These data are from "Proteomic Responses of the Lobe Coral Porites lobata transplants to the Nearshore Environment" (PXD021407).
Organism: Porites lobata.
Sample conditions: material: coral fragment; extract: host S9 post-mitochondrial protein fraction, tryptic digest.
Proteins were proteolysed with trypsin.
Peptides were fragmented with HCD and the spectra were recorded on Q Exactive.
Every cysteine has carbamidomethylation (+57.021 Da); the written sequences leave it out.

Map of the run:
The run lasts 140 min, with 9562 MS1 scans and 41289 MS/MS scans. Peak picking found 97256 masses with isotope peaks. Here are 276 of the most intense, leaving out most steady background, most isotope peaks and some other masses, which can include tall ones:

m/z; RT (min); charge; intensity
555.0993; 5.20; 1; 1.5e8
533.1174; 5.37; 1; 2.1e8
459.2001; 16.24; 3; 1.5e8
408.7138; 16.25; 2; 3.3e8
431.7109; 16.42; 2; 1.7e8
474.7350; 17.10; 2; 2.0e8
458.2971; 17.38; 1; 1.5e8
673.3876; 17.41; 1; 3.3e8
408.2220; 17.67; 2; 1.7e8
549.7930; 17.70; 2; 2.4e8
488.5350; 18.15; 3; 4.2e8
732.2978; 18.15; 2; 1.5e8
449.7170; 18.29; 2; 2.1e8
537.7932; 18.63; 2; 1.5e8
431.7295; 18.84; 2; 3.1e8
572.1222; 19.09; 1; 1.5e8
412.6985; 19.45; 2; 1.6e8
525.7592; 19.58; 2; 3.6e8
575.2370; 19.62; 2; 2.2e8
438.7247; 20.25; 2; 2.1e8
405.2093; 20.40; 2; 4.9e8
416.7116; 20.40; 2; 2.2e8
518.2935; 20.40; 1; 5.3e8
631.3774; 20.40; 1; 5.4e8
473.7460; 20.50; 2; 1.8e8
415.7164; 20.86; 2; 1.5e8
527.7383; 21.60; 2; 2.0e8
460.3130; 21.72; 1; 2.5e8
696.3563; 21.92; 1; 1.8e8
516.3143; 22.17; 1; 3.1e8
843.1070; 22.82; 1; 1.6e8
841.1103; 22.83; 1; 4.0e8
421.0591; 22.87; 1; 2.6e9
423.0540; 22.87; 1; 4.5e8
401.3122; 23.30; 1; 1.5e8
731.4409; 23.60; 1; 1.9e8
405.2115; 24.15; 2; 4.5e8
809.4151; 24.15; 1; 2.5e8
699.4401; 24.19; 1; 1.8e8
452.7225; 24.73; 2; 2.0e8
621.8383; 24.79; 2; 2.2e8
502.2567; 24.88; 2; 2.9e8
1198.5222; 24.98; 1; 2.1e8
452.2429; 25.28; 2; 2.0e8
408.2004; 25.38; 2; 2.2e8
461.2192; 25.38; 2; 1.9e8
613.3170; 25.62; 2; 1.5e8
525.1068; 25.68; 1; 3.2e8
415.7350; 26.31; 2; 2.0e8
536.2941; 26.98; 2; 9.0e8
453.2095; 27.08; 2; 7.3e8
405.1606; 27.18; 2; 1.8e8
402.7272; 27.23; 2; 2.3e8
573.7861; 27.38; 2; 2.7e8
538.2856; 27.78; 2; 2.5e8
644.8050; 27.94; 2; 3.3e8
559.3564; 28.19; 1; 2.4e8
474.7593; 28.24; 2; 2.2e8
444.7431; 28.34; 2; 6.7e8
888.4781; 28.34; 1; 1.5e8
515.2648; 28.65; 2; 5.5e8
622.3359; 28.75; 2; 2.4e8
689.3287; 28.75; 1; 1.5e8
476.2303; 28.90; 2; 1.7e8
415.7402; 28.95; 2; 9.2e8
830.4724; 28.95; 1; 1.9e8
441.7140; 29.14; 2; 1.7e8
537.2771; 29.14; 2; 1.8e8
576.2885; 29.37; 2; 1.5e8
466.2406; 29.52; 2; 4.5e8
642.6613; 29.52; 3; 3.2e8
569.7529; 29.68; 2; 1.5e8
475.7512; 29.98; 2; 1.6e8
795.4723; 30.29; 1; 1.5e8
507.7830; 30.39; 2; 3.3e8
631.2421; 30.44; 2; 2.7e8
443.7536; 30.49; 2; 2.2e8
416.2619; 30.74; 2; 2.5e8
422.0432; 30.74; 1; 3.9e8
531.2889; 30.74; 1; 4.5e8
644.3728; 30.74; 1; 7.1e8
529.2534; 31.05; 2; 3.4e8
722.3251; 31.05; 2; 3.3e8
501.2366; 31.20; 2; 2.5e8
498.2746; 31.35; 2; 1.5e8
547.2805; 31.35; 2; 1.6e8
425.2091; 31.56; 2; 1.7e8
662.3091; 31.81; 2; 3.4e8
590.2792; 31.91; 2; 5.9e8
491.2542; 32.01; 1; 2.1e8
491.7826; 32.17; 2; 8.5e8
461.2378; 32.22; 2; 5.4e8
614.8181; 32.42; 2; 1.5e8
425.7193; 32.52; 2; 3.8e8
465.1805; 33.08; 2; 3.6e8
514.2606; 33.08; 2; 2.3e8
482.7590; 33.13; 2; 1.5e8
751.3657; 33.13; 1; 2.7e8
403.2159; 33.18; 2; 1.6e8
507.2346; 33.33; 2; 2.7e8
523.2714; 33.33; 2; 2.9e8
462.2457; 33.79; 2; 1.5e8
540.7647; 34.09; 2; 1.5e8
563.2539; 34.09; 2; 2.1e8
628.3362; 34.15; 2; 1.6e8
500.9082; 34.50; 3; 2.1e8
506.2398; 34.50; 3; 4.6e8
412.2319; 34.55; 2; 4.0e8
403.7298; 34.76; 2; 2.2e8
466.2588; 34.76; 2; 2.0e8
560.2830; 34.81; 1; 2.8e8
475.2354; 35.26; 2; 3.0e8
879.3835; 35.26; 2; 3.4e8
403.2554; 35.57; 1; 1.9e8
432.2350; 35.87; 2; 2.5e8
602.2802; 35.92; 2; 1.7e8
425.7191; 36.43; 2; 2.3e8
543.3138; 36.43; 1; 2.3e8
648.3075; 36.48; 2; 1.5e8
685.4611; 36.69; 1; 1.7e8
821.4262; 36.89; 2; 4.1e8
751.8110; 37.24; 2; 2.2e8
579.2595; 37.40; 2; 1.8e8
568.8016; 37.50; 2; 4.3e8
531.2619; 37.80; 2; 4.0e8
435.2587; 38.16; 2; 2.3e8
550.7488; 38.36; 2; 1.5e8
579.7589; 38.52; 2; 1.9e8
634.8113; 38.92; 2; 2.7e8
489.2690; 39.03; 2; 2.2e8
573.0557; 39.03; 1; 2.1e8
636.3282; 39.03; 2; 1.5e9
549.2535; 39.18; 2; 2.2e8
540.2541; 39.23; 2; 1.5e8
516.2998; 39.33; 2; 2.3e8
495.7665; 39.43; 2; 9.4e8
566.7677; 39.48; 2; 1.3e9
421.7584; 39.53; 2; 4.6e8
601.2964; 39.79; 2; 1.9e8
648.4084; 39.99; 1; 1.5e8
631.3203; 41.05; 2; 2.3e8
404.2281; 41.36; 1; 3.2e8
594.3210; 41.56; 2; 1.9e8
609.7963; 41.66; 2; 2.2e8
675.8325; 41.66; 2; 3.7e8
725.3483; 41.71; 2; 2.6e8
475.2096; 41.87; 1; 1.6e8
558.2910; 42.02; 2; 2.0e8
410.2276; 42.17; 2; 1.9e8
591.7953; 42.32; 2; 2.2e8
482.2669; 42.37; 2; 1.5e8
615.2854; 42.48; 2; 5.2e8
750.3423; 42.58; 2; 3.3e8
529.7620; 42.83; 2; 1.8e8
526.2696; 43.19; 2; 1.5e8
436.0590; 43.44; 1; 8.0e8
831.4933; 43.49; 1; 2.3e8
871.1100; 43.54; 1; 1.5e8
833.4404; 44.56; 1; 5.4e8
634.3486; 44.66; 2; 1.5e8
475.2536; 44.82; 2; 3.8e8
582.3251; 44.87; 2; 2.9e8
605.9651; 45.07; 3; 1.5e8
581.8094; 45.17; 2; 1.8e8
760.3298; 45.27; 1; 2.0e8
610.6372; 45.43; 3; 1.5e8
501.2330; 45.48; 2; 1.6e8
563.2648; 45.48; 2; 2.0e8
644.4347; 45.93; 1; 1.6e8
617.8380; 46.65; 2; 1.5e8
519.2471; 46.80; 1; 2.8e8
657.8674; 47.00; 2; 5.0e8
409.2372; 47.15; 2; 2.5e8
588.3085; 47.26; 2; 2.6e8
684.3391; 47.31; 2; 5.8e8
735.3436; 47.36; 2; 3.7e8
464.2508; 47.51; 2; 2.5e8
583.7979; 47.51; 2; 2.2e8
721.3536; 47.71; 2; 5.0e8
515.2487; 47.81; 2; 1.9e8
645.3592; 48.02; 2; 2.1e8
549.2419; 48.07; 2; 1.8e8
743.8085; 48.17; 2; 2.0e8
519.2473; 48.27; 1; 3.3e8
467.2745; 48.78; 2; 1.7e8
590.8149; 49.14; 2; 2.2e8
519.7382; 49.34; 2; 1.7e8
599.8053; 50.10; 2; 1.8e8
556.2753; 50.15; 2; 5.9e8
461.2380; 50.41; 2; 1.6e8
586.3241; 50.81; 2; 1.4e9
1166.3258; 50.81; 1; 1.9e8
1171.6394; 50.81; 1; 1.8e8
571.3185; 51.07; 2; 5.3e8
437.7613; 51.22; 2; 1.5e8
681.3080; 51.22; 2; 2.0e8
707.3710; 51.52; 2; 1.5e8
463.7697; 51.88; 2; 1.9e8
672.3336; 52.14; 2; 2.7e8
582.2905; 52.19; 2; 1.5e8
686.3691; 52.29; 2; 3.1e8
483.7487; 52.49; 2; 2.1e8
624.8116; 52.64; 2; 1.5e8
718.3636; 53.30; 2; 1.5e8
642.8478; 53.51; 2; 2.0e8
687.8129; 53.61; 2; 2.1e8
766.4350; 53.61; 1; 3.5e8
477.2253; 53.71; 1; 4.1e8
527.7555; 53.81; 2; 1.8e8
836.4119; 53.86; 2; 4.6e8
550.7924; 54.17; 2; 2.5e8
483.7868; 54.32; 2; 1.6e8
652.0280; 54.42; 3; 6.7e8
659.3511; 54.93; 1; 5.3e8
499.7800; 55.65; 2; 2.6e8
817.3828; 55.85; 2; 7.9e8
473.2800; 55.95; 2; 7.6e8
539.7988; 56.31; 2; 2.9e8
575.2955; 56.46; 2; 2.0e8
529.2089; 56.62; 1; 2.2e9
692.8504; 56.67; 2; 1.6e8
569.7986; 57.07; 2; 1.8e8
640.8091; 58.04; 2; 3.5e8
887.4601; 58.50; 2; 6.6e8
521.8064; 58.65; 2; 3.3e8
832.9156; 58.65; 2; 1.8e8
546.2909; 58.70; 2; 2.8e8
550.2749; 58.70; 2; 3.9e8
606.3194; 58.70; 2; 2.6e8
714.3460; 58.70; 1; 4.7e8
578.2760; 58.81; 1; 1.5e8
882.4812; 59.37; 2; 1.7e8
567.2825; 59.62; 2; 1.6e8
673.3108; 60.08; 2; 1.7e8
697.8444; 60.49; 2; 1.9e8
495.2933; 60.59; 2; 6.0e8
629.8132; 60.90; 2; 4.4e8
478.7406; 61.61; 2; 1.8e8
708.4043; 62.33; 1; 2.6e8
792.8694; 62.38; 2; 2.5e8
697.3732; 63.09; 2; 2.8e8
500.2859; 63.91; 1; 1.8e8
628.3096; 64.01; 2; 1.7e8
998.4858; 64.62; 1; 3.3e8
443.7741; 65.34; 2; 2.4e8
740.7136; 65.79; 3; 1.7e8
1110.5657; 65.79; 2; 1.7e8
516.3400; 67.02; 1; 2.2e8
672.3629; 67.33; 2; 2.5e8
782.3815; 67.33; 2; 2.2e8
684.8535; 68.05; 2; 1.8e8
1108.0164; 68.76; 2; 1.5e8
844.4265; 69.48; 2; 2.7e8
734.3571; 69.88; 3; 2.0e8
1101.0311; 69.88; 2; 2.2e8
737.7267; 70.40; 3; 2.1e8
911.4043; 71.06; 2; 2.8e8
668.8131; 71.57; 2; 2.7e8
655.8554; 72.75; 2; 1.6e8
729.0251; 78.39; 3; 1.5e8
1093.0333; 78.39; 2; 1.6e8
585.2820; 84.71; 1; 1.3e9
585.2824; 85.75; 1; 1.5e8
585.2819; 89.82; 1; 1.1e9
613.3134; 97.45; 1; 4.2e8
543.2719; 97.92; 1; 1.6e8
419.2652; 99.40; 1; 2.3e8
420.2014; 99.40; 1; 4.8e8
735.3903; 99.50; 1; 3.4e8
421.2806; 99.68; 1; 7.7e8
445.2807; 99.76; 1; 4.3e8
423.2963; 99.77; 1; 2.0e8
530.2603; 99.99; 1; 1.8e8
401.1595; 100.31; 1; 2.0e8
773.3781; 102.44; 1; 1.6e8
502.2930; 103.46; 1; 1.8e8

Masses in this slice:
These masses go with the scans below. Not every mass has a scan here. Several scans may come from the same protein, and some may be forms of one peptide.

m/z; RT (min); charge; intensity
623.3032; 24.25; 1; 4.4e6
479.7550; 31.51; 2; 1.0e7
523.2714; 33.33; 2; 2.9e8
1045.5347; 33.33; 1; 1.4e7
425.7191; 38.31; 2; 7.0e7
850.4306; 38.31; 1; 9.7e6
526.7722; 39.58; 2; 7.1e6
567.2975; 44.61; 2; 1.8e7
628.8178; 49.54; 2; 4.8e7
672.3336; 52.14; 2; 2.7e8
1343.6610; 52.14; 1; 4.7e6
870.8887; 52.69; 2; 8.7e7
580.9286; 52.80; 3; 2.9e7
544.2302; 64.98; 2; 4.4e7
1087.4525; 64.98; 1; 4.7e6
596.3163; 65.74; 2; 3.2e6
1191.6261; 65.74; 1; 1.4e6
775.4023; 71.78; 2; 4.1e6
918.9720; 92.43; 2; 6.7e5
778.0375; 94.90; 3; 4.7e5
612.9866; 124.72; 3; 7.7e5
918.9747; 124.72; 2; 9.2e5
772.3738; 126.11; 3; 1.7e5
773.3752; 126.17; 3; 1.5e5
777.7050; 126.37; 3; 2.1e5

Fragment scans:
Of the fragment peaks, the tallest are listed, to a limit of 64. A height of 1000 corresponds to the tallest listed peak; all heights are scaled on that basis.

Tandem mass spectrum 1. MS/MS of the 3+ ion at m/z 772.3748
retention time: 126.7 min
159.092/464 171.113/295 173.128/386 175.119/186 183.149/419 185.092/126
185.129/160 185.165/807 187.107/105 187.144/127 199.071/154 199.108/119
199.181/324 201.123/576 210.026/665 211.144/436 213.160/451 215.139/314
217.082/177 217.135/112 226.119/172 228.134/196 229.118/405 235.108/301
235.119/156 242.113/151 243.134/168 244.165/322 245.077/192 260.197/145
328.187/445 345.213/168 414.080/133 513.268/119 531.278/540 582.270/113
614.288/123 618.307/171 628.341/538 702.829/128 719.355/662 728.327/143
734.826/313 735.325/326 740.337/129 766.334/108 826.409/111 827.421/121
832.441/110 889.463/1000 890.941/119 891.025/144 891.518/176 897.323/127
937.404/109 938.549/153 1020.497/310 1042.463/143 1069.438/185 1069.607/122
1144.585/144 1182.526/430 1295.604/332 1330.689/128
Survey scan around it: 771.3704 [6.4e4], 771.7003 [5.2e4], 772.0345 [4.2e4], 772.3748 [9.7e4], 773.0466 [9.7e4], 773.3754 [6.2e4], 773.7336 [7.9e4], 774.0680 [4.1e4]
Fragment ions:
ion	m/z
immonium W	159.092
a2	217.082
b2	245.077
y5-H2O	513.268
y5	531.278
y6	618.307
y7	719.355
y8	832.441
y9	889.463
y10	1020.497
b9	1069.438
b10	1182.526
b11	1295.604
Top candidate: DEGWLAEHMLIMGLTSPTGEK - 0.90
Source protein: phosphoenolpyruvate carboxykinase (GTP) (PLOB_00004381, A0ABN8QBF0)

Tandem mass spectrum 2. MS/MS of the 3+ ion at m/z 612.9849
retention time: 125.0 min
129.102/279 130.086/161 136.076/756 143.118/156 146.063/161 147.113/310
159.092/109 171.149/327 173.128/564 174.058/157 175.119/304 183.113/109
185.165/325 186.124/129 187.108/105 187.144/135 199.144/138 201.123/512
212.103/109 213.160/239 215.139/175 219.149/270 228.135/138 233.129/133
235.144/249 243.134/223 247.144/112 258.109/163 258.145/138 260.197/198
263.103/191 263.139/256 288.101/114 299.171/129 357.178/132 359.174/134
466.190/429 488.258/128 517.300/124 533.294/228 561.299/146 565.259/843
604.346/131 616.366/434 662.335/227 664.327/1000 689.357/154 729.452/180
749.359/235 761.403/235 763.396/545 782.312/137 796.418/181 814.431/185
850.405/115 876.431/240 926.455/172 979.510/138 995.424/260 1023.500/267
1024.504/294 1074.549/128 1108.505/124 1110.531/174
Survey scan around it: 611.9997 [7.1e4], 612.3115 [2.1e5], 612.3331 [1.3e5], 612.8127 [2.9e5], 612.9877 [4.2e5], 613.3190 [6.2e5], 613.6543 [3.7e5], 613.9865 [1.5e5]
Fragment ions:
ion	m/z
immonium Y	136.076
a2	143.118
y1	175.119
int. GIQ	299.171
int. VVC	359.174
y3	466.190
y4	565.259
y5	664.327
y6	763.396
b8-H2O	796.418
b8	814.431
y7	926.455
b10	1074.549
Top candidate: IGIQVTDSPYVVVCMR - 0.99
Source protein: phosphoenolpyruvate carboxykinase (GTP) (PLOB_00004381, A0ABN8QBF0)

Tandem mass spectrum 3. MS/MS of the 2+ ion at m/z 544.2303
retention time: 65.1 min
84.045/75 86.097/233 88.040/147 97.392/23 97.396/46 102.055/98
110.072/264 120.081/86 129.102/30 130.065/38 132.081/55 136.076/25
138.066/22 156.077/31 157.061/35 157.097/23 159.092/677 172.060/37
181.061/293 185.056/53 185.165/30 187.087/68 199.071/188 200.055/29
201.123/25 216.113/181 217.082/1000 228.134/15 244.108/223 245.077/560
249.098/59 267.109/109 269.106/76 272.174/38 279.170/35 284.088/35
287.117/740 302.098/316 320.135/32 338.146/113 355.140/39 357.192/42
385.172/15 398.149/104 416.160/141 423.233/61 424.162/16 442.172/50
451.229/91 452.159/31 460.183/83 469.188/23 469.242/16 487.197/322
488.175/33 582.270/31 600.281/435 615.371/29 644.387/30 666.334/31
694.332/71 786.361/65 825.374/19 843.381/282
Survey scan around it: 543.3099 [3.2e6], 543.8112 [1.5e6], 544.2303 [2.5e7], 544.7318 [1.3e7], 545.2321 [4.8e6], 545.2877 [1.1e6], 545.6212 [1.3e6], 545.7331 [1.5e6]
Fragment ions:
ion	m/z
immonium E-H2O	84.045
immonium L/I	86.097
a1	88.040
immonium E	102.055
immonium H	110.072
immonium W	159.092
int. GW-CO	216.113
a2	217.082
int. GW	244.108
b2	245.077
int. EH-H2O	249.098
int. EH	267.109
y2-H2O	269.106
b3-H2O	284.088
y2	287.117
b3	302.098
int. AEH-H2O	320.135
int. AEH	338.146
int. GWL	357.192
y3-H2O	398.149
y3	416.160
int. LAEH	451.229
a4	460.183
y4-H2O	469.188
y4	487.197
b4	488.175
y5-H2O	582.270
y5	600.281
y6	786.361
y7-H2O	825.374
y7	843.381
Top candidate: DEGWLAEHM - 0.99
Source protein: phosphoenolpyruvate carboxykinase (GTP) (PLOB_00004381, A0ABN8QBF0)

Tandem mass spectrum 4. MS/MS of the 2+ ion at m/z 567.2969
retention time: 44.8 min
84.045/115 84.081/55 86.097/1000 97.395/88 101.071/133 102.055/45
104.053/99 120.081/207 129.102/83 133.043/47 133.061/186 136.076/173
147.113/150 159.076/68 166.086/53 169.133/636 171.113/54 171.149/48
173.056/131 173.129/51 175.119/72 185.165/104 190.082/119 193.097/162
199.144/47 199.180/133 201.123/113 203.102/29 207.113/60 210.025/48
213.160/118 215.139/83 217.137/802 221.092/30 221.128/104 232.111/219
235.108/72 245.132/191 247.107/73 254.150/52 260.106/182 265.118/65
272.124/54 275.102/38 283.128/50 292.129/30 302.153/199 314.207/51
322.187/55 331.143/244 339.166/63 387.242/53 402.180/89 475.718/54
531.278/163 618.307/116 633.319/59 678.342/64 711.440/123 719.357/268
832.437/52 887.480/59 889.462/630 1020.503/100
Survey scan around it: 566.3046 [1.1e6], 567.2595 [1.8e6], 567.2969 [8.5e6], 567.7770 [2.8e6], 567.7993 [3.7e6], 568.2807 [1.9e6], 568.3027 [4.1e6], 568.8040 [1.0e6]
Compared with scan 1, this peptide measures about 1181.52 Da lighter. Shared peaks include scan 1's y5, y6, y7, y8, y9 and y10.
Fragment ions:
ion	m/z
immonium E-H2O	84.045
immonium K-NH3	84.081
immonium L/I	86.097
immonium E	102.055
immonium M	104.053
y1-H2O	129.102
y1	147.113
int. TG	159.076
int. GL	171.113
int. LT	215.139
a2	217.137
b2	245.132
b3	302.153
y5	531.278
y6	618.307
y7	719.357
y8	832.437
y9	889.462
y10	1020.503
Top candidate: IMGLTSPTGEK - 0.99
Source protein: phosphoenolpyruvate carboxykinase (GTP) (PLOB_00004381, A0ABN8QBF0)

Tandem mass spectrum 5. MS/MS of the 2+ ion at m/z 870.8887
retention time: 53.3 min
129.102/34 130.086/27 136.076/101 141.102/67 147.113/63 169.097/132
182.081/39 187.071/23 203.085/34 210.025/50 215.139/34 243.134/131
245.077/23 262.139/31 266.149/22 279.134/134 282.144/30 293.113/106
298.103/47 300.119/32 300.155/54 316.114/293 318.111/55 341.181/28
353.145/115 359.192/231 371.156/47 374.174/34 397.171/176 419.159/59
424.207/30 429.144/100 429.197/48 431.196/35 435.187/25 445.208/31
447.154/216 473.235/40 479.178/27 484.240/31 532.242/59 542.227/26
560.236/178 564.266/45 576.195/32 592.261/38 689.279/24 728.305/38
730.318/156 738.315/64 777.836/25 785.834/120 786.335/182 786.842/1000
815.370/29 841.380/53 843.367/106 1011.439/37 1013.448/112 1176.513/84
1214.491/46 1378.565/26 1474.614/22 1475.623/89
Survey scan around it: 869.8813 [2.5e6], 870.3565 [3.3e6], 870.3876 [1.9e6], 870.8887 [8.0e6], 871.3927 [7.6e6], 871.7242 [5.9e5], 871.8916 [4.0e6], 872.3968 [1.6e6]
Fragment ions:
ion	m/z
y1-H2O	129.102
y1-NH3	130.086
immonium Y	136.076
a2	141.102
y1	147.113
b2	169.097
y2	262.139
b3	266.149
int. PPS	282.144
int. PSD	300.119
y3-H2O	341.181
y3	359.192
int. PPSD	397.171
y4	473.235
int. PPSDY	560.236
y6	730.318
y12^2	738.315
y13-H2O^2	777.836
y13^2	786.842
y8	1013.448
y9	1176.513
y11	1378.565
y12	1475.623
Top candidate: PAPPSDYPWPCNPDK - 0.99
Source protein: phosphoenolpyruvate carboxykinase (GTP) (PLOB_00004381, A0ABN8QBF0)

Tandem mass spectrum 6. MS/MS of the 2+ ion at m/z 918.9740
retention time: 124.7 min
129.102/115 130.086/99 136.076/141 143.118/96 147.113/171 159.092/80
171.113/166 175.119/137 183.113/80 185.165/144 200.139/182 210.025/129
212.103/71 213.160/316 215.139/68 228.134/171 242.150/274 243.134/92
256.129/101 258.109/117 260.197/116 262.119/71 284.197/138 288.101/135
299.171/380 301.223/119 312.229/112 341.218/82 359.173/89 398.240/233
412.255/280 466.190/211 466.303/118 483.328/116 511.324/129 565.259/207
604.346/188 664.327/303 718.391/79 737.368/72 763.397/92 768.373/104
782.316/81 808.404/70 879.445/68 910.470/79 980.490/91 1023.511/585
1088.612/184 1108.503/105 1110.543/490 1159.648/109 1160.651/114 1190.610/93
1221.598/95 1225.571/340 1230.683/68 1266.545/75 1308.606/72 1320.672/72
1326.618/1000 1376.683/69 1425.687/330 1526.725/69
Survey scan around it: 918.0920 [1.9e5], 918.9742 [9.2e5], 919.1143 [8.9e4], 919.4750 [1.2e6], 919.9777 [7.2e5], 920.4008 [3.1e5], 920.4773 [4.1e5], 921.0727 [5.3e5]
The same neutral mass as scan 2, in a different charge state and at about the same time. The peaks in common include that scan's y1, y3, y4, y5 and y6.
Fragment ions:
ion	m/z
immonium Y	136.076
a2	143.118
b2	171.113
y1	175.119
int. QV-CO	200.139
int. QV	228.134
int. IQ	242.150
b3	284.197
int. GIQ	299.171
int. IQV	341.218
int. VVC	359.173
int. GIQV	398.240
b4	412.255
y3	466.190
a5	483.328
b5	511.324
y4	565.259
y5	664.327
y6	763.397
y13-H2O^2	768.373
y8	1023.511
y9	1110.543
y10	1225.571
y11-H2O	1308.606
y11	1326.618
y12	1425.687
Top candidate: IGIQVTDSPYVVVCMR - 0.99
Source protein: phosphoenolpyruvate carboxykinase (GTP) (PLOB_00004381, A0ABN8QBF0)

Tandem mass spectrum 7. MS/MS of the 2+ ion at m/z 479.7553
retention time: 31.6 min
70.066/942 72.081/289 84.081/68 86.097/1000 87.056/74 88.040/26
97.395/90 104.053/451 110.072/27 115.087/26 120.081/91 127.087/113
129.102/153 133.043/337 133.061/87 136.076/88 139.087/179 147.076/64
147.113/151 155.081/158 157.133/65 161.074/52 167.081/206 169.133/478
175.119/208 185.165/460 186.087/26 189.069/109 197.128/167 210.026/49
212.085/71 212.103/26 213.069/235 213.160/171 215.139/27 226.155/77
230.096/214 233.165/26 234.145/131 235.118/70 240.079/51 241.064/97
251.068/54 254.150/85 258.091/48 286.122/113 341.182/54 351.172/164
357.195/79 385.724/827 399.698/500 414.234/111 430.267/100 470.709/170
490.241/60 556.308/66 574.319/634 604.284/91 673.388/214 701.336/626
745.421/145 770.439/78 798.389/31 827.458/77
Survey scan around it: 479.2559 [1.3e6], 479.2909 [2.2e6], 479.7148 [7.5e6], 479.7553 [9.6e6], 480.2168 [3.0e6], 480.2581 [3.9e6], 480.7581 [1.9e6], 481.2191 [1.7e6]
Fragment ions:
ion	m/z
immonium P	70.066
immonium V	72.081
immonium K-NH3	84.081
immonium M	104.053
y1-H2O	129.102
y1	147.113
a2	161.074
b2	189.069
y2	234.145
int. GPV	254.150
b3	286.122
int. PVGS	341.182
y8^2	385.724
y9^2	414.234
y4	430.267
y6-H2O	556.308
y6	574.319
y7	673.388
y8	770.439
y9	827.458
Top candidate: MGPVGSPVSK - 0.99
Source protein: phosphoenolpyruvate carboxykinase (GTP) (PLOB_00004381, A0ABN8QBF0)

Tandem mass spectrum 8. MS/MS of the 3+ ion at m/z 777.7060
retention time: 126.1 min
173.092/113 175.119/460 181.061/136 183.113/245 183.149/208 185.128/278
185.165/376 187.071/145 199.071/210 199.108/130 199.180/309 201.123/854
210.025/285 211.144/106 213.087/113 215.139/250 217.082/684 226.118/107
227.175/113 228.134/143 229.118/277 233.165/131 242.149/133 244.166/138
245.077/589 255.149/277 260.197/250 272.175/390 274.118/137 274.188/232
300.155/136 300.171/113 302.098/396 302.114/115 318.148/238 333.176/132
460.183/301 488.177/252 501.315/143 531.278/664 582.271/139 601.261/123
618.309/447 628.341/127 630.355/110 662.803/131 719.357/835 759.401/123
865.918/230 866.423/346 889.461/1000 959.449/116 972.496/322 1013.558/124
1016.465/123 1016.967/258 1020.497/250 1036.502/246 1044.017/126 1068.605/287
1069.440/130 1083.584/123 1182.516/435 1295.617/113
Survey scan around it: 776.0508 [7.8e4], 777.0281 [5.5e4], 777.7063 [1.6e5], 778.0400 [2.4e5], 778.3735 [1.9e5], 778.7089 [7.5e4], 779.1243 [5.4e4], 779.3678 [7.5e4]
Compared with scan 1, this peptide measures about 15.99 Da heavier. Shared peaks include scan 1's b2, b9, b10, b11, y5, y6, y7 and y9. Moved by the same mass: scan 1's y10 to 1036.502.
Fragment ions:
ion	m/z
a2	217.082
b2	245.077
b3	302.098
int. IM[+15.9949]G	318.148
y3	333.176
a4	460.183
b4	488.177
y5	531.278
b5	601.261
y6	618.309
y7	719.357
y16^2	865.918
y16^2 M+1	866.423
y9	889.461
y10-CH4SO	972.496
y10	1036.502
y19^2	1044.017
b9	1069.440
b10	1182.516
b11	1295.617
Top candidate: DEGWLAEHMLIM[+15.9949]GLTSPTGEK - 0.99
Source protein: phosphoenolpyruvate carboxykinase (GTP) (PLOB_00004381, A0ABN8QBF0)

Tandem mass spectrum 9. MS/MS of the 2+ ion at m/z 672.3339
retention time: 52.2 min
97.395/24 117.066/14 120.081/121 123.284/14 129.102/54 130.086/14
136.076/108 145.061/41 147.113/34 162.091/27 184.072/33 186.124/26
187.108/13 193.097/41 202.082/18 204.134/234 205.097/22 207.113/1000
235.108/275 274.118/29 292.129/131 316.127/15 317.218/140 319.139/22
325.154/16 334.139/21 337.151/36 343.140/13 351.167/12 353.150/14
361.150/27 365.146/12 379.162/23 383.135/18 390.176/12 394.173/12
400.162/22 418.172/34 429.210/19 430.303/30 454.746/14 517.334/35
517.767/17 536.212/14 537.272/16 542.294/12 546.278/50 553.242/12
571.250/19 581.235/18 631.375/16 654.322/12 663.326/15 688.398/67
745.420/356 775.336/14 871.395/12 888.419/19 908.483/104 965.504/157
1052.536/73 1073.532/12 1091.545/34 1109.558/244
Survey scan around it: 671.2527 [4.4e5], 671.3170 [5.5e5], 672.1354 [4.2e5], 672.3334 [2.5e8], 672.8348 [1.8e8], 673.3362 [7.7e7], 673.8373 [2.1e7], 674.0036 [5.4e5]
Fragment ions:
ion	m/z
int. GS-CO	117.066
immonium F	120.081
y1-H2O	129.102
y1-NH3	130.086
immonium Y	136.076
int. GS	145.061
y1	147.113
int. NS-H2O	184.072
y2-H2O	186.124
y2-NH3	187.108
int. NS	202.082
y2	204.134
int. FG	205.097
a2	207.113
b2	235.108
b3-H2O	274.118
b3	292.129
int. GGNS	316.127
y3	317.218
a4	351.167
b4-H2O	361.150
int. GSGY	365.146
b4	379.162
b5-H2O	418.172
y4	430.303
y9^2	454.746
y5	517.334
y11-H2O^2	517.767
y12-H2O^2	546.278
b6-H2O	581.235
y6	631.375
parent-H2O^2	663.326
y7	688.398
y8	745.420
y9	908.483
y10	965.504
y11	1052.536
y12-H2O	1091.545
y12	1109.558
Top candidate: SFGSGYGGNSLLGK - 0.99
Source protein: phosphoenolpyruvate carboxykinase (GTP) (PLOB_00004381, A0ABN8QBF0)

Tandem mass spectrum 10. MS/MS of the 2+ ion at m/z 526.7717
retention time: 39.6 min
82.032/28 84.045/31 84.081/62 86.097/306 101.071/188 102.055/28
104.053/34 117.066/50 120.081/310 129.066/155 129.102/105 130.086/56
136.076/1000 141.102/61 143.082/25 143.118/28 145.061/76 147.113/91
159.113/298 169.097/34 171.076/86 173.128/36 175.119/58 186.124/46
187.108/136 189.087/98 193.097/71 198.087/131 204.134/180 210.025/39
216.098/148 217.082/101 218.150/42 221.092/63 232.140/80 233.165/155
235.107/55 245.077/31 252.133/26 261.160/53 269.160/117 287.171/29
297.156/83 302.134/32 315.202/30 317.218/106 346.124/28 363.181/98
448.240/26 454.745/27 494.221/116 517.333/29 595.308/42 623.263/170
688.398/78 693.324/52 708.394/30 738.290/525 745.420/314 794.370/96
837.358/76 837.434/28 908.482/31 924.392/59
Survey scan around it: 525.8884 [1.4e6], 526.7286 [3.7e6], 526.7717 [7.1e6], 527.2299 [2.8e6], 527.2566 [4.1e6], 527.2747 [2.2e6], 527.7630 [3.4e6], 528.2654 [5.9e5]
Relative to scan 9, this peptide measures about 291.12 Da lighter. The peaks in common include that scan's y1, y2, y3, y5, y7, y8, y9 and y9^2.
Fragment ions:
ion	m/z
immonium K-NH3	84.081
immonium L/I	86.097
a2	117.066
y1-H2O	129.102
y1-NH3	130.086
immonium Y	136.076
b2	145.061
y1	147.113
y2-H2O	186.124
y2-NH3	187.108
y2	204.134
y3	317.218
y9^2	454.745
y5	517.333
y7	688.398
y8	745.420
y9	908.482
Top candidate: SGYGGNSLLGK - 0.99
Source protein: phosphoenolpyruvate carboxykinase (GTP) (PLOB_00004381, A0ABN8QBF0)

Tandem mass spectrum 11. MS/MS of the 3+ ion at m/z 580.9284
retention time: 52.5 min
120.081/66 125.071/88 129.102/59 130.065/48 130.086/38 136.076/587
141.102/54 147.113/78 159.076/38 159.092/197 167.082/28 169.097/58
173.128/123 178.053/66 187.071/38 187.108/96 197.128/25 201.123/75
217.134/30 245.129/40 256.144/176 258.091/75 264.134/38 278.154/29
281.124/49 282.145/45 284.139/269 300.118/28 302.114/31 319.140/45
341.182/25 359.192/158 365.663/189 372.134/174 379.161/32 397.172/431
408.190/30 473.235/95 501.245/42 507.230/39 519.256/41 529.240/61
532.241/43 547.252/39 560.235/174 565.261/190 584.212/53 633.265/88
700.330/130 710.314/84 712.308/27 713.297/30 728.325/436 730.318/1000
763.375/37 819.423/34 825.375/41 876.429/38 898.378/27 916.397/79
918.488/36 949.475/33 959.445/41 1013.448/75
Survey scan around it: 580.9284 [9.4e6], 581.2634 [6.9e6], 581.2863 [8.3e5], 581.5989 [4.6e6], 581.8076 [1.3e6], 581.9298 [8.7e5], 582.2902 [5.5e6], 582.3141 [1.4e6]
The same neutral mass as scan 5, in a different charge state. The peaks in common include scan 5's b2, y1, y3, y4, y6 and y8.
Fragment ions:
ion	m/z
y1-H2O	129.102
y1-NH3	130.086
immonium Y	136.076
a2	141.102
y1	147.113
immonium W	159.092
b2	169.097
int. PW-CO	256.144
int. PC	258.091
int. PPS-H2O	264.134
int. PPS	282.145
int. PW	284.139
int. PSD	300.118
y3-H2O	341.182
y3	359.192
y6^2	365.663
int. PCN	372.134
int. PPSD	397.172
y4	473.235
y8^2	507.230
b6-H2O	547.252
int. PPSDY	560.235
b6	565.261
int. PCNPD	584.212
y5	633.265
a7	700.330
b7-H2O	710.314
y6-H2O	712.308
y6-NH3	713.297
b7	728.325
y6	730.318
b8	825.375
y7	916.397
y8	1013.448
Top candidate: PAPPSDYPWPCNPDK - 0.99
Source protein: phosphoenolpyruvate carboxykinase (GTP) (PLOB_00004381, A0ABN8QBF0)

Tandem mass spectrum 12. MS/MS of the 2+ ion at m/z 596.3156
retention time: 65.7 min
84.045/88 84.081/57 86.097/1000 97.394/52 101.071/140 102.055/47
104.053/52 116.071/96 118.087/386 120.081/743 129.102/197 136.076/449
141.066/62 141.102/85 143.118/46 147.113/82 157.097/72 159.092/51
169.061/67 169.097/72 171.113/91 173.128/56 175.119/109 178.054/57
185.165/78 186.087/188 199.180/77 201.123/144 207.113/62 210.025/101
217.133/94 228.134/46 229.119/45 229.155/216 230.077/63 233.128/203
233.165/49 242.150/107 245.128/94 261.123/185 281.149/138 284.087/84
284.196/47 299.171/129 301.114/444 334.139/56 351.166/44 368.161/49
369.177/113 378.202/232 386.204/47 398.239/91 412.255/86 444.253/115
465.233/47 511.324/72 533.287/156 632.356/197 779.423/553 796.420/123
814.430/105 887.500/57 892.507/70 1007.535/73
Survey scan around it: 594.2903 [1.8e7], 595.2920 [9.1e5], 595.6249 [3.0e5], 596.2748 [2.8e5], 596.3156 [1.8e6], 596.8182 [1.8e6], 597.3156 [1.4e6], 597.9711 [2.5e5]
Against scan 6, the neutral mass is about 645.32 Da lighter. The peaks in common include that scan's b2, b3, b4 and b5. Shifted by that mass: scan 6's y8 to 378.202 (y3 here), y9 to 465.233 (y4 here).
Fragment ions:
ion	m/z
immonium Q-NH3	84.045
immonium L/I	86.097
immonium Q	101.071
y1	118.087
immonium Y	136.076
a2	143.118
b2	171.113
y2	281.149
b3	284.196
int. GIQ	299.171
y3	378.202
int. GIQV	398.239
b4	412.255
y4	465.233
b5	511.324
b8-H2O	796.420
b8	814.430
Top candidate: IGIQVTDSPYV - 0.99
Source protein: phosphoenolpyruvate carboxykinase (GTP) (PLOB_00004381, A0ABN8QBF0)

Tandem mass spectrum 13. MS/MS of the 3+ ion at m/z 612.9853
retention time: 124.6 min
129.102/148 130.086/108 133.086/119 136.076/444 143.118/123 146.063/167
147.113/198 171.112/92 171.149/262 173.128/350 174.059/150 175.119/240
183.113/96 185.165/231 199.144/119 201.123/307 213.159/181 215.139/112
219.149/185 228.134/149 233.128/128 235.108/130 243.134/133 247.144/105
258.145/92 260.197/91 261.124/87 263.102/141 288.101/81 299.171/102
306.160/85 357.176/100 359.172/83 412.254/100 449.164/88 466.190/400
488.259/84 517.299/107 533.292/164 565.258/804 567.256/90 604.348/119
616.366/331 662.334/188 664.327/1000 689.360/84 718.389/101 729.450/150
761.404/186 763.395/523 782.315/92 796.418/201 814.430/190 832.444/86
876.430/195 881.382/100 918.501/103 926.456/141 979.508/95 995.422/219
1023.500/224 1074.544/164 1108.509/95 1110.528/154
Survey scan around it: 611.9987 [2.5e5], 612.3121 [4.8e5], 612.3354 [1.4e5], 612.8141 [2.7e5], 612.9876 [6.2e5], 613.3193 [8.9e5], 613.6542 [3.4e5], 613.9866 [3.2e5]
The same neutral mass as scan 6, in a different charge state and at about the same time. The peaks in common include that scan's b2, b4, y1, y3, y4, y5 and y6.
Fragment ions:
ion	m/z
immonium Y	136.076
a2	143.118
b2	171.112
int. VV-CO	171.149
int. VT-CO	173.128
y1	175.119
int. VT-H2O	183.113
int. VV	199.144
int. VT	201.123
int. QV	228.134
int. PY-CO	233.128
int. PY	261.124
int. GIQ	299.171
y2	306.160
int. VVC	359.172
b4	412.254
y3-NH3	449.164
y3	466.190
y4	565.258
y5	664.327
y6	763.395
b8-H2O	796.418
b8	814.430
y7	926.456
b10	1074.544
Top candidate: IGIQVTDSPYVVVCMR - 0.99
Source protein: phosphoenolpyruvate carboxykinase (GTP) (PLOB_00004381, A0ABN8QBF0)

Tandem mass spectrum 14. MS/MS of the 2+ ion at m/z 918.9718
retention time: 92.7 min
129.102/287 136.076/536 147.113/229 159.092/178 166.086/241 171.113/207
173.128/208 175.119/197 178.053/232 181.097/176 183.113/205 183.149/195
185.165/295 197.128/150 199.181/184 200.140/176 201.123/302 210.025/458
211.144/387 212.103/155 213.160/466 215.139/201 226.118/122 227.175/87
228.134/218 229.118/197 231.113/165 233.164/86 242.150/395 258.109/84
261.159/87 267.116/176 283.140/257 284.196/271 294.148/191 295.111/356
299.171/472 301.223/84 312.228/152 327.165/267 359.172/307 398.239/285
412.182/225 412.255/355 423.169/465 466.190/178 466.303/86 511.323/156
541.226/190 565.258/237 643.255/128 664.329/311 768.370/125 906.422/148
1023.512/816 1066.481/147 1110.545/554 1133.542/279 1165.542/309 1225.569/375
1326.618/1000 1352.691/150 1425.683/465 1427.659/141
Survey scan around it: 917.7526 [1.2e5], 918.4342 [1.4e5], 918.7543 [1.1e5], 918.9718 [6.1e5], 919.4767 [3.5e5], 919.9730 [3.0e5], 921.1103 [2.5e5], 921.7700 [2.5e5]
The same neutral mass as scan 2, in a different charge state, but 32 min earlier. The peaks in common include that scan's y1, y3, y4 and y5.
Fragment ions:
ion	m/z
immonium Y	136.076
b2	171.113
y1	175.119
b3	284.196
int. GIQ	299.171
int. VVC	359.172
int. GIQV	398.239
b4	412.255
y3	466.190
b5	511.323
y4	565.258
y5	664.329
y13-H2O^2	768.370
y8	1023.512
y9	1110.545
y10	1225.569
y11	1326.618
y12	1425.683
Top candidate: IGIQVTDSPYVVVCMR - 0.99
Source protein: phosphoenolpyruvate carboxykinase (GTP) (PLOB_00004381, A0ABN8QBF0)

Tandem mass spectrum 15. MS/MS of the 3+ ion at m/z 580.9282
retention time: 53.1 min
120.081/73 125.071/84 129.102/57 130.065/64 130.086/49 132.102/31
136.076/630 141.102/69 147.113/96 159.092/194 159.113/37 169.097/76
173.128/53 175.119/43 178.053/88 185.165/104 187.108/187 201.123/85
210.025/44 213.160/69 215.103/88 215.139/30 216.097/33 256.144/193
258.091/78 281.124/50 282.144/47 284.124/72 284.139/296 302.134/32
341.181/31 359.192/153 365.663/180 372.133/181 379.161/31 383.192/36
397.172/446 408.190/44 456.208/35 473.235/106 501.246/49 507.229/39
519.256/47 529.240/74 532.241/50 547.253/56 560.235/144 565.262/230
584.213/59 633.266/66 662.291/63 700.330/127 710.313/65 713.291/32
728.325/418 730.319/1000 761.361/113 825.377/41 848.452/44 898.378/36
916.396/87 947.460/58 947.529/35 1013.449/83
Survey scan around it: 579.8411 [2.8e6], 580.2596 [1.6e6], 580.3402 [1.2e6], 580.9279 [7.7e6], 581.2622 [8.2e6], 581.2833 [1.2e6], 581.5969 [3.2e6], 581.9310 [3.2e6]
The same neutral mass as scan 5, in a different charge state and at about the same time. Shared peaks include scan 5's b2, y1, y3, y4, y6 and y8.
Fragment ions:
ion	m/z
y1-H2O	129.102
y1-NH3	130.086
immonium Y	136.076
a2	141.102
y1	147.113
immonium W	159.092
b2	169.097
int. PW-CO	256.144
int. PC	258.091
int. PPS	282.144
int. PW	284.139
y3-H2O	341.181
y3	359.192
y6^2	365.663
int. PCN	372.133
int. PPSD	397.172
y4-NH3	456.208
y4	473.235
y8^2	507.229
b6-H2O	547.253
int. PPSDY	560.235
b6	565.262
int. PCNPD	584.213
y5	633.266
a7	700.330
b7-H2O	710.313
y6-NH3	713.291
b7	728.325
y6	730.319
b8	825.377
y7	916.396
y8	1013.449
Top candidate: PAPPSDYPWPCNPDK - 0.99
Source protein: phosphoenolpyruvate carboxykinase (GTP) (PLOB_00004381, A0ABN8QBF0)

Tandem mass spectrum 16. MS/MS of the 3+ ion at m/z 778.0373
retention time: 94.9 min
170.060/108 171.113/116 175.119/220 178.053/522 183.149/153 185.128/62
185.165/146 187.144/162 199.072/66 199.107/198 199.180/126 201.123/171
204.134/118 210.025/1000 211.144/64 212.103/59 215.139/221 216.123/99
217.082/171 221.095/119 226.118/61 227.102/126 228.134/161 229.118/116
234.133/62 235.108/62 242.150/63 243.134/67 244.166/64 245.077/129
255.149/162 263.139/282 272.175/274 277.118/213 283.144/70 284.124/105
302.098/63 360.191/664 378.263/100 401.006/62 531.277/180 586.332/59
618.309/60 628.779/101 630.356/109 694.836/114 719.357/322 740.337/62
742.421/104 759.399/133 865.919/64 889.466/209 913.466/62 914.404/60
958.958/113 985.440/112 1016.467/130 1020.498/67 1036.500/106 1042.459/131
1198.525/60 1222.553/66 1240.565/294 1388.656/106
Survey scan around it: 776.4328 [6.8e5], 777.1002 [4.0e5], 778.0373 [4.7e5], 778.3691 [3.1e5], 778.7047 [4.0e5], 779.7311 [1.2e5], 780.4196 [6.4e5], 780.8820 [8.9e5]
Fragment ions:
ion	m/z
a2	217.082
b2	245.077
b3	302.098
y5	531.277
y6	618.309
y7	719.357
y16^2	865.919
y9	889.466
y17-H2O^2	913.466
y10	1020.498
b10	1198.525
Top candidate: DEGWLAEHM[+15.9949]LIMGLTSPTGEK isolated at M+1 - 0.75; DEGWLAEHMLIM[+15.9949]GLTSPTGEK isolated at M+1 - 0.10
Positional isomers that this scan does not fully resolve.
Source protein: phosphoenolpyruvate carboxykinase (GTP) (PLOB_00004381, A0ABN8QBF0)

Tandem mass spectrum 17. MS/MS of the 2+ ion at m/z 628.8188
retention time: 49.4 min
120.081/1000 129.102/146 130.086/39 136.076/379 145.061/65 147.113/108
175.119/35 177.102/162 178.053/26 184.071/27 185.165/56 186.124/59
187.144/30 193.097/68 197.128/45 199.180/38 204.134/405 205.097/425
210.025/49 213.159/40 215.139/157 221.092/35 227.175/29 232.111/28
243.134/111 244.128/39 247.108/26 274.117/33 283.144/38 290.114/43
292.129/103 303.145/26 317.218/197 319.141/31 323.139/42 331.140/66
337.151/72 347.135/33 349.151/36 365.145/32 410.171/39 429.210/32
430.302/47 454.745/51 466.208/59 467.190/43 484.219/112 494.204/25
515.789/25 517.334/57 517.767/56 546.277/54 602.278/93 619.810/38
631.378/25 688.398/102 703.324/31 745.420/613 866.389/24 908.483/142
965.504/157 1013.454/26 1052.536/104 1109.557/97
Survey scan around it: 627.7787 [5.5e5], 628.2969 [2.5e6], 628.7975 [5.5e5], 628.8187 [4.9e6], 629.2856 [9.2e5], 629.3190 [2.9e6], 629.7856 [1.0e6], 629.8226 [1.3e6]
Relative to scan 9, the neutral mass is about 87.03 Da lighter. Recurring here: that scan's y6, y7, y8, y9, y9^2, y10, y11 and y12. Shifted by that mass: scan 9's b3 to 205.097 (b2 here), b4 to 292.129 (b3 here).
Fragment ions:
ion	m/z
immonium F	120.081
y1-H2O	129.102
y1-NH3	130.086
immonium Y	136.076
int. GS	145.061
y1	147.113
a2	177.102
y2-H2O	186.124
int. GY-CO	193.097
int. LL-CO	199.180
y2	204.134
b2	205.097
int. GY	221.092
int. LL	227.175
b3-H2O	274.117
b3	292.129
y3	317.218
b4-H2O	331.140
b4	349.151
int. GSGY	365.145
y4	430.302
y9^2	454.745
b5-H2O	494.204
y5	517.334
y11-H2O^2	517.767
y12-H2O^2	546.277
parent-H2O^2	619.810
y6	631.378
y7	688.398
y8	745.420
y9	908.483
y10	965.504
y11	1052.536
y12	1109.557
Top candidate: FGSGYGGNSLLGK - 0.99
Source protein: phosphoenolpyruvate carboxykinase (GTP) (PLOB_00004381, A0ABN8QBF0)

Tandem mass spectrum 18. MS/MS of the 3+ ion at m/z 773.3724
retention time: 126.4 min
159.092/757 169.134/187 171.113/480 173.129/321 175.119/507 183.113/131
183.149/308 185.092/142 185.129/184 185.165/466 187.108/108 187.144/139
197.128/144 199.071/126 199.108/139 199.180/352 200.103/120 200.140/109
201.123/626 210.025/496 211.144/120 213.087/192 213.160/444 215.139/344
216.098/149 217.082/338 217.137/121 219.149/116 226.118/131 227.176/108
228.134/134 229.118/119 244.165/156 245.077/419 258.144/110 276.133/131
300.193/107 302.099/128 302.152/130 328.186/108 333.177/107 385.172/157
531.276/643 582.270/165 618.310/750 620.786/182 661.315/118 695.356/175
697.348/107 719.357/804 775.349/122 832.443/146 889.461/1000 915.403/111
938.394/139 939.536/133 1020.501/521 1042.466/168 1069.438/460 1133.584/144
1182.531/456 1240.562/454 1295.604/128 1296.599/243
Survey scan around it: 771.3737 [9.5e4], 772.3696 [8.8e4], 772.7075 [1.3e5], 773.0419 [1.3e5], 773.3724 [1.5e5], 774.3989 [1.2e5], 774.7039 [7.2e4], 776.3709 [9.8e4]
Fragment ions:
ion	m/z
immonium W	159.092
int. GL	171.113
int. SP	185.092
int. LA	185.129
int. LT-CO	187.144
int. LT-H2O	197.128
int. PT	199.108
int. LI-CO	199.180
int. LT	215.139
a2	217.082
int. LI	227.176
b2	245.077
y2-H2O	258.144
b3	302.099
int. IMG	302.152
y3	333.177
int. PTGE	385.172
y5	531.276
y6	618.310
y7	719.357
y8	832.443
y9	889.461
b8	938.394
y10	1020.501
b9	1069.438
y11	1133.584
b10	1182.531
b11	1295.604
b11 M+1	1296.599
Top candidate: DEGWLAEHMLIMGLTSPTGEK isolated at M+3 - 0.90
Source protein: phosphoenolpyruvate carboxykinase (GTP) (PLOB_00004381, A0ABN8QBF0)

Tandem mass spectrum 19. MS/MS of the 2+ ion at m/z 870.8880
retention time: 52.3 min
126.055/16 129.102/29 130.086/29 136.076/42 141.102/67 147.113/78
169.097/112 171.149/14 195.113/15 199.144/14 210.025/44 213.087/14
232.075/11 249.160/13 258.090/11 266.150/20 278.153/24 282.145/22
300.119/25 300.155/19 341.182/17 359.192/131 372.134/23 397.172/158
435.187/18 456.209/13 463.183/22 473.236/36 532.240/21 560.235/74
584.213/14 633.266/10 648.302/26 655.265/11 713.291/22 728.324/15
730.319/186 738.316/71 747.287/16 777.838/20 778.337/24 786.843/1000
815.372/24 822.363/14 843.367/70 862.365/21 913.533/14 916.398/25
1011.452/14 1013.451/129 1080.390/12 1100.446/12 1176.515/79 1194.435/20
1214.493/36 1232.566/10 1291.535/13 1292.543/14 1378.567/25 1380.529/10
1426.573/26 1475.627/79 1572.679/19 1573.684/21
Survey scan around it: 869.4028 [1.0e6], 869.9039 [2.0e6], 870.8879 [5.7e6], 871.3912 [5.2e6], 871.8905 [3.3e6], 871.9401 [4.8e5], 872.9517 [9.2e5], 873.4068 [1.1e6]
The same neutral mass as scan 15, at another charge. The peaks in common include that scan's b7, y1, y3, y4, y5, y6, y7 and y8.
Fragment ions:
ion	m/z
y1-H2O	129.102
y1-NH3	130.086
immonium Y	136.076
a2	141.102
y1	147.113
b2	169.097
int. PP	195.113
int. PD	213.087
int. PC	258.090
b3	266.150
int. PPS	282.145
int. PSD	300.119
y3-H2O	341.182
y3	359.192
int. PCN	372.134
int. PPSD	397.172
y4-NH3	456.209
int. PSDY	463.183
y4	473.236
int. PPSDY	560.235
int. PCNPD	584.213
y5	633.266
int. PWPCN	655.265
y6-NH3	713.291
b7	728.324
y6	730.319
y12^2	738.316
y13-H2O^2	777.838
y13-NH3^2	778.337
y13^2	786.843
y14^2	822.363
y7	916.398
b9	1011.452
y8	1013.451
y9	1176.515
y10	1291.535
y10 M+1	1292.543
y11	1378.567
y12	1475.627
y13	1572.679
y13 M+1	1573.684
Top candidate: PAPPSDYPWPCNPDK - 0.99
Source protein: phosphoenolpyruvate carboxykinase (GTP) (PLOB_00004381, A0ABN8QBF0)

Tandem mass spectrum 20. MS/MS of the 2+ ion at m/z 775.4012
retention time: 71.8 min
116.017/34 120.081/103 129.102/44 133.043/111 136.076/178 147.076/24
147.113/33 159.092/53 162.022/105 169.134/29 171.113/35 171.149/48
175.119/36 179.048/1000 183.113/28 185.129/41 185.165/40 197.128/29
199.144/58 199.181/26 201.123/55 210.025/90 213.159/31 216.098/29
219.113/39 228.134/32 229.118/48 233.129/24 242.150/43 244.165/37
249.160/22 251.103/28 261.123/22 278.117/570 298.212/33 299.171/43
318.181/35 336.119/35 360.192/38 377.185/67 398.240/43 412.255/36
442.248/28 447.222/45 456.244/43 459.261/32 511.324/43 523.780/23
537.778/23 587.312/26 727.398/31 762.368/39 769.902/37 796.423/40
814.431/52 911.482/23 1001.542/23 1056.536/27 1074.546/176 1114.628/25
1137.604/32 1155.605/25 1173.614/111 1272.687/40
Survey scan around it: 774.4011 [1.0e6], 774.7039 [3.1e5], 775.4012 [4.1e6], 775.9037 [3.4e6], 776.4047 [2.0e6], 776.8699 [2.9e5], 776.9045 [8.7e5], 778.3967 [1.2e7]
Relative to scan 14, this peptide measures about 287.14 Da lighter. The peaks in common include that scan's b2, b4 and b5. Moved by the same mass: that scan's y3 to 179.048 (y1 here), y4 to 278.117 (y2 here), y5 to 377.185 (y3 here).
Fragment ions:
ion	m/z
immonium C(cam)	133.043
immonium Y	136.076
b2	171.113
int. VV-CO	171.149
y1	179.048
int. VT-H2O	183.113
int. VV	199.144
int. VT	201.123
int. QV	228.134
int. PY-CO	233.129
int. IQ	242.150
int. PY	261.123
y2	278.117
int. VVV	298.212
int. GIQ	299.171
int. PYV	360.192
y3	377.185
int. GIQV	398.240
b4	412.255
int. SPYV	447.222
int. PYVV	459.261
b5	511.324
b7	727.398
b8-H2O	796.423
b8	814.431
b9	911.482
b10-H2O	1056.536
b10	1074.546
b11-H2O	1155.605
b11	1173.614
b12	1272.687
Top candidate: IGIQVTDSPYVVVC - 0.99
Source protein: phosphoenolpyruvate carboxykinase (GTP) (PLOB_00004381, A0ABN8QBF0)

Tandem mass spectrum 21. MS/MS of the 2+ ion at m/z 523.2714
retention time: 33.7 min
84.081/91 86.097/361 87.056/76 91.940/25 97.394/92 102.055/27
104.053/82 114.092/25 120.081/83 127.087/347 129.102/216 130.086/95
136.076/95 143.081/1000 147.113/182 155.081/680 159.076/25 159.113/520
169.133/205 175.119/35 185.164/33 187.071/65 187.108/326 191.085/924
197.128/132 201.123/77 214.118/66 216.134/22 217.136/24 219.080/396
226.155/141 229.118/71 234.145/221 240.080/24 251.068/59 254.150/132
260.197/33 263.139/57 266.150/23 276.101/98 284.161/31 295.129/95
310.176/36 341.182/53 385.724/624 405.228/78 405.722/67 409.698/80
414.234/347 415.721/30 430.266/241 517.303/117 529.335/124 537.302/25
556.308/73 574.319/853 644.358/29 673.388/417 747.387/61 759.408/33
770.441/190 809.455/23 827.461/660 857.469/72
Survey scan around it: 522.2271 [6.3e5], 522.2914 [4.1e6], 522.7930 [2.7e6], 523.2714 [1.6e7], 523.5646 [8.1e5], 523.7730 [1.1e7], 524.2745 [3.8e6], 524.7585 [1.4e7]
Relative to scan 7, this peptide measures about 87.03 Da heavier. Shared peaks include that scan's y2, y4, y6, y7, y8, y8^2, y9 and y9^2. Shifted by that mass: that scan's b2 to 276.101 (b3 here).
Fragment ions:
ion	m/z
immonium K-NH3	84.081
immonium M	104.053
int. GP-CO	127.087
y1-H2O	129.102
y1-NH3	130.086
y1	147.113
int. GP	155.081
int. VS-CO	159.113
int. PV-CO	169.133
int. VS	187.108
a2	191.085
int. PV	197.128
y2-H2O	216.134
b2	219.080
y2	234.145
int. GPV	254.150
int. SPV-H2O	266.150
b3	276.101
int. SPV	284.161
int. PVGS	341.182
y8^2	385.724
y9-H2O^2	405.228
y9-NH3^2	405.722
y9^2	414.234
y4	430.266
y5	517.303
int. PVGSPV	537.302
y6-H2O	556.308
y6	574.319
y7	673.388
y8	770.441
y9-H2O	809.455
y9	827.461
Top candidate: SMGPVGSPVSK - 0.99
Source protein: phosphoenolpyruvate carboxykinase (GTP) (PLOB_00004381, A0ABN8QBF0)

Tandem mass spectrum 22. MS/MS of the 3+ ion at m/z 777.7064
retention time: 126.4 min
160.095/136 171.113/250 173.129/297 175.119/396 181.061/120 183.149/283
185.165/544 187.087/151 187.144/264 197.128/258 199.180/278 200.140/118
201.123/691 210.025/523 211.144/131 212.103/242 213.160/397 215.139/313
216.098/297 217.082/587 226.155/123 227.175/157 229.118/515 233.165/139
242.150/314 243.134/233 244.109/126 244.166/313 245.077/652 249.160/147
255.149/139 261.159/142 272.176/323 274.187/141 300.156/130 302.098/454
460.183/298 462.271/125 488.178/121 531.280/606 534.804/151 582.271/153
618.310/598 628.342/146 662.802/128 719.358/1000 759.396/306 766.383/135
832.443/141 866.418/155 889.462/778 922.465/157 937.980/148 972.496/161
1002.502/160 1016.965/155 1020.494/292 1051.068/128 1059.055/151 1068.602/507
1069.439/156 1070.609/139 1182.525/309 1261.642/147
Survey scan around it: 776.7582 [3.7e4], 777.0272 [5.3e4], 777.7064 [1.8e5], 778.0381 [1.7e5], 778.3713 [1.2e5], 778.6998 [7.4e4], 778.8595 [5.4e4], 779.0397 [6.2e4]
The same precursor as scan 8 and at about the same time. Recurring here: scan 8's b3, b4, b9, b10, y5, y6, y7 and y9.
Fragment ions:
ion	m/z
a2	217.082
b2	245.077
b3	302.098
a4	460.183
b4	488.178
y5	531.280
y6	618.310
y7	719.358
y8	832.443
y9	889.462
y17^2	922.465
y10-CH4SO	972.496
b9	1069.439
b10	1182.525
Top candidate: DEGWLAEHMLIM[+15.9949]GLTSPTGEK - 0.95
Source protein: phosphoenolpyruvate carboxykinase (GTP) (PLOB_00004381, A0ABN8QBF0)

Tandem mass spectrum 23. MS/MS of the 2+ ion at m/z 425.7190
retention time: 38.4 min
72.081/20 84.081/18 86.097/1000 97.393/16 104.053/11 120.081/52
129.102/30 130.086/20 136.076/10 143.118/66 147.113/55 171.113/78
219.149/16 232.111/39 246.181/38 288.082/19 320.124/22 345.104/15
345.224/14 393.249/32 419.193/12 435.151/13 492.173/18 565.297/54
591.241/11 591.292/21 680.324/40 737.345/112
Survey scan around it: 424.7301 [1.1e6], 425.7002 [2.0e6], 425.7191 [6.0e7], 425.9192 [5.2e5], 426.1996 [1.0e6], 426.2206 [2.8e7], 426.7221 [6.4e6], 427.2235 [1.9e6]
Fragment ions:
ion	m/z
immonium V	72.081
immonium K-NH3	84.081
immonium L/I	86.097
immonium F	120.081
y1-H2O	129.102
y1-NH3	130.086
a2	143.118
y1	147.113
b2	171.113
y2	246.181
int. DGD	288.082
int. GDF	320.124
int. GDGD	345.104
y3	393.249
int. GDFV	419.193
int. DGDF	435.151
y5	565.297
y6	680.324
y7	737.345
Top candidate: LGDGDFVK - 0.99
Source protein: phosphoenolpyruvate carboxykinase (GTP) (PLOB_00004381, A0ABN8QBF0)

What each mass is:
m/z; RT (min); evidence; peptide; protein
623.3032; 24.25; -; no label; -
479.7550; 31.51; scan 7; MGPVGSPVSK; phosphoenolpyruvate carboxykinase (GTP) (A0ABN8QBF0)
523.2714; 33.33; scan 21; SMGPVGSPVSK; phosphoenolpyruvate carboxykinase (GTP) (A0ABN8QBF0)
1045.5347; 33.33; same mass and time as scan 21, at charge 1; SMGPVGSPVSK; phosphoenolpyruvate carboxykinase (GTP) (A0ABN8QBF0)
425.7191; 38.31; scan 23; LGDGDFVK; phosphoenolpyruvate carboxykinase (GTP) (A0ABN8QBF0)
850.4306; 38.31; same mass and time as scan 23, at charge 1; LGDGDFVK; phosphoenolpyruvate carboxykinase (GTP) (A0ABN8QBF0)
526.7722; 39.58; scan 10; SGYGGNSLLGK; phosphoenolpyruvate carboxykinase (GTP) (A0ABN8QBF0)
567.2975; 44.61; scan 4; IMGLTSPTGEK; phosphoenolpyruvate carboxykinase (GTP) (A0ABN8QBF0)
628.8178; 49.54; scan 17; FGSGYGGNSLLGK; phosphoenolpyruvate carboxykinase (GTP) (A0ABN8QBF0)
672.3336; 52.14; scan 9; SFGSGYGGNSLLGK; phosphoenolpyruvate carboxykinase (GTP) (A0ABN8QBF0)
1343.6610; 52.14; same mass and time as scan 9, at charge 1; SFGSGYGGNSLLGK; phosphoenolpyruvate carboxykinase (GTP) (A0ABN8QBF0)
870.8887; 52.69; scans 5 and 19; PAPPSDYPWPCNPDK; phosphoenolpyruvate carboxykinase (GTP) (A0ABN8QBF0)
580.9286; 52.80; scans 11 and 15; PAPPSDYPWPCNPDK; phosphoenolpyruvate carboxykinase (GTP) (A0ABN8QBF0)
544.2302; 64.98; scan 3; DEGWLAEHM; phosphoenolpyruvate carboxykinase (GTP) (A0ABN8QBF0)
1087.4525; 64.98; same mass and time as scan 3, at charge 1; DEGWLAEHM; phosphoenolpyruvate carboxykinase (GTP) (A0ABN8QBF0)
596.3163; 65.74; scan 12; IGIQVTDSPYV; phosphoenolpyruvate carboxykinase (GTP) (A0ABN8QBF0)
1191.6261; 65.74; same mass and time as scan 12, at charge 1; IGIQVTDSPYV; phosphoenolpyruvate carboxykinase (GTP) (A0ABN8QBF0)
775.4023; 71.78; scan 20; IGIQVTDSPYVVVC; phosphoenolpyruvate carboxykinase (GTP) (A0ABN8QBF0)
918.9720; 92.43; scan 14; IGIQVTDSPYVVVCMR; phosphoenolpyruvate carboxykinase (GTP) (A0ABN8QBF0)
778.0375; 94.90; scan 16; DEGWLAEHM[+15.9949]LIMGLTSPTGEK isolated at M+1 (site uncertain); phosphoenolpyruvate carboxykinase (GTP) (A0ABN8QBF0)
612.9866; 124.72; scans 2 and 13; IGIQVTDSPYVVVCMR; phosphoenolpyruvate carboxykinase (GTP) (A0ABN8QBF0)
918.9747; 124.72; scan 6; IGIQVTDSPYVVVCMR; phosphoenolpyruvate carboxykinase (GTP) (A0ABN8QBF0)
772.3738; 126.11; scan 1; DEGWLAEHMLIMGLTSPTGEK; phosphoenolpyruvate carboxykinase (GTP) (A0ABN8QBF0)
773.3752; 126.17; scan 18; DEGWLAEHMLIMGLTSPTGEK isolated at M+3; phosphoenolpyruvate carboxykinase (GTP) (A0ABN8QBF0)
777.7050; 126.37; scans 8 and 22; DEGWLAEHMLIM[+15.9949]GLTSPTGEK; phosphoenolpyruvate carboxykinase (GTP) (A0ABN8QBF0)

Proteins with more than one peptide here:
- Scans 1, 2, 3, 4, 5, 6, 7, 8, 9, 10, 11, 12, 13, 14, 15, 16, 17, 18, 19, 20, 21, 22 and 23: 13 peptides of phosphoenolpyruvate carboxykinase (GTP) (PLOB_00004381, A0ABN8QBF0). These scans cover residues 142-168, 181-188, 198-212, 226-239 and 253-273 of its 626 residues.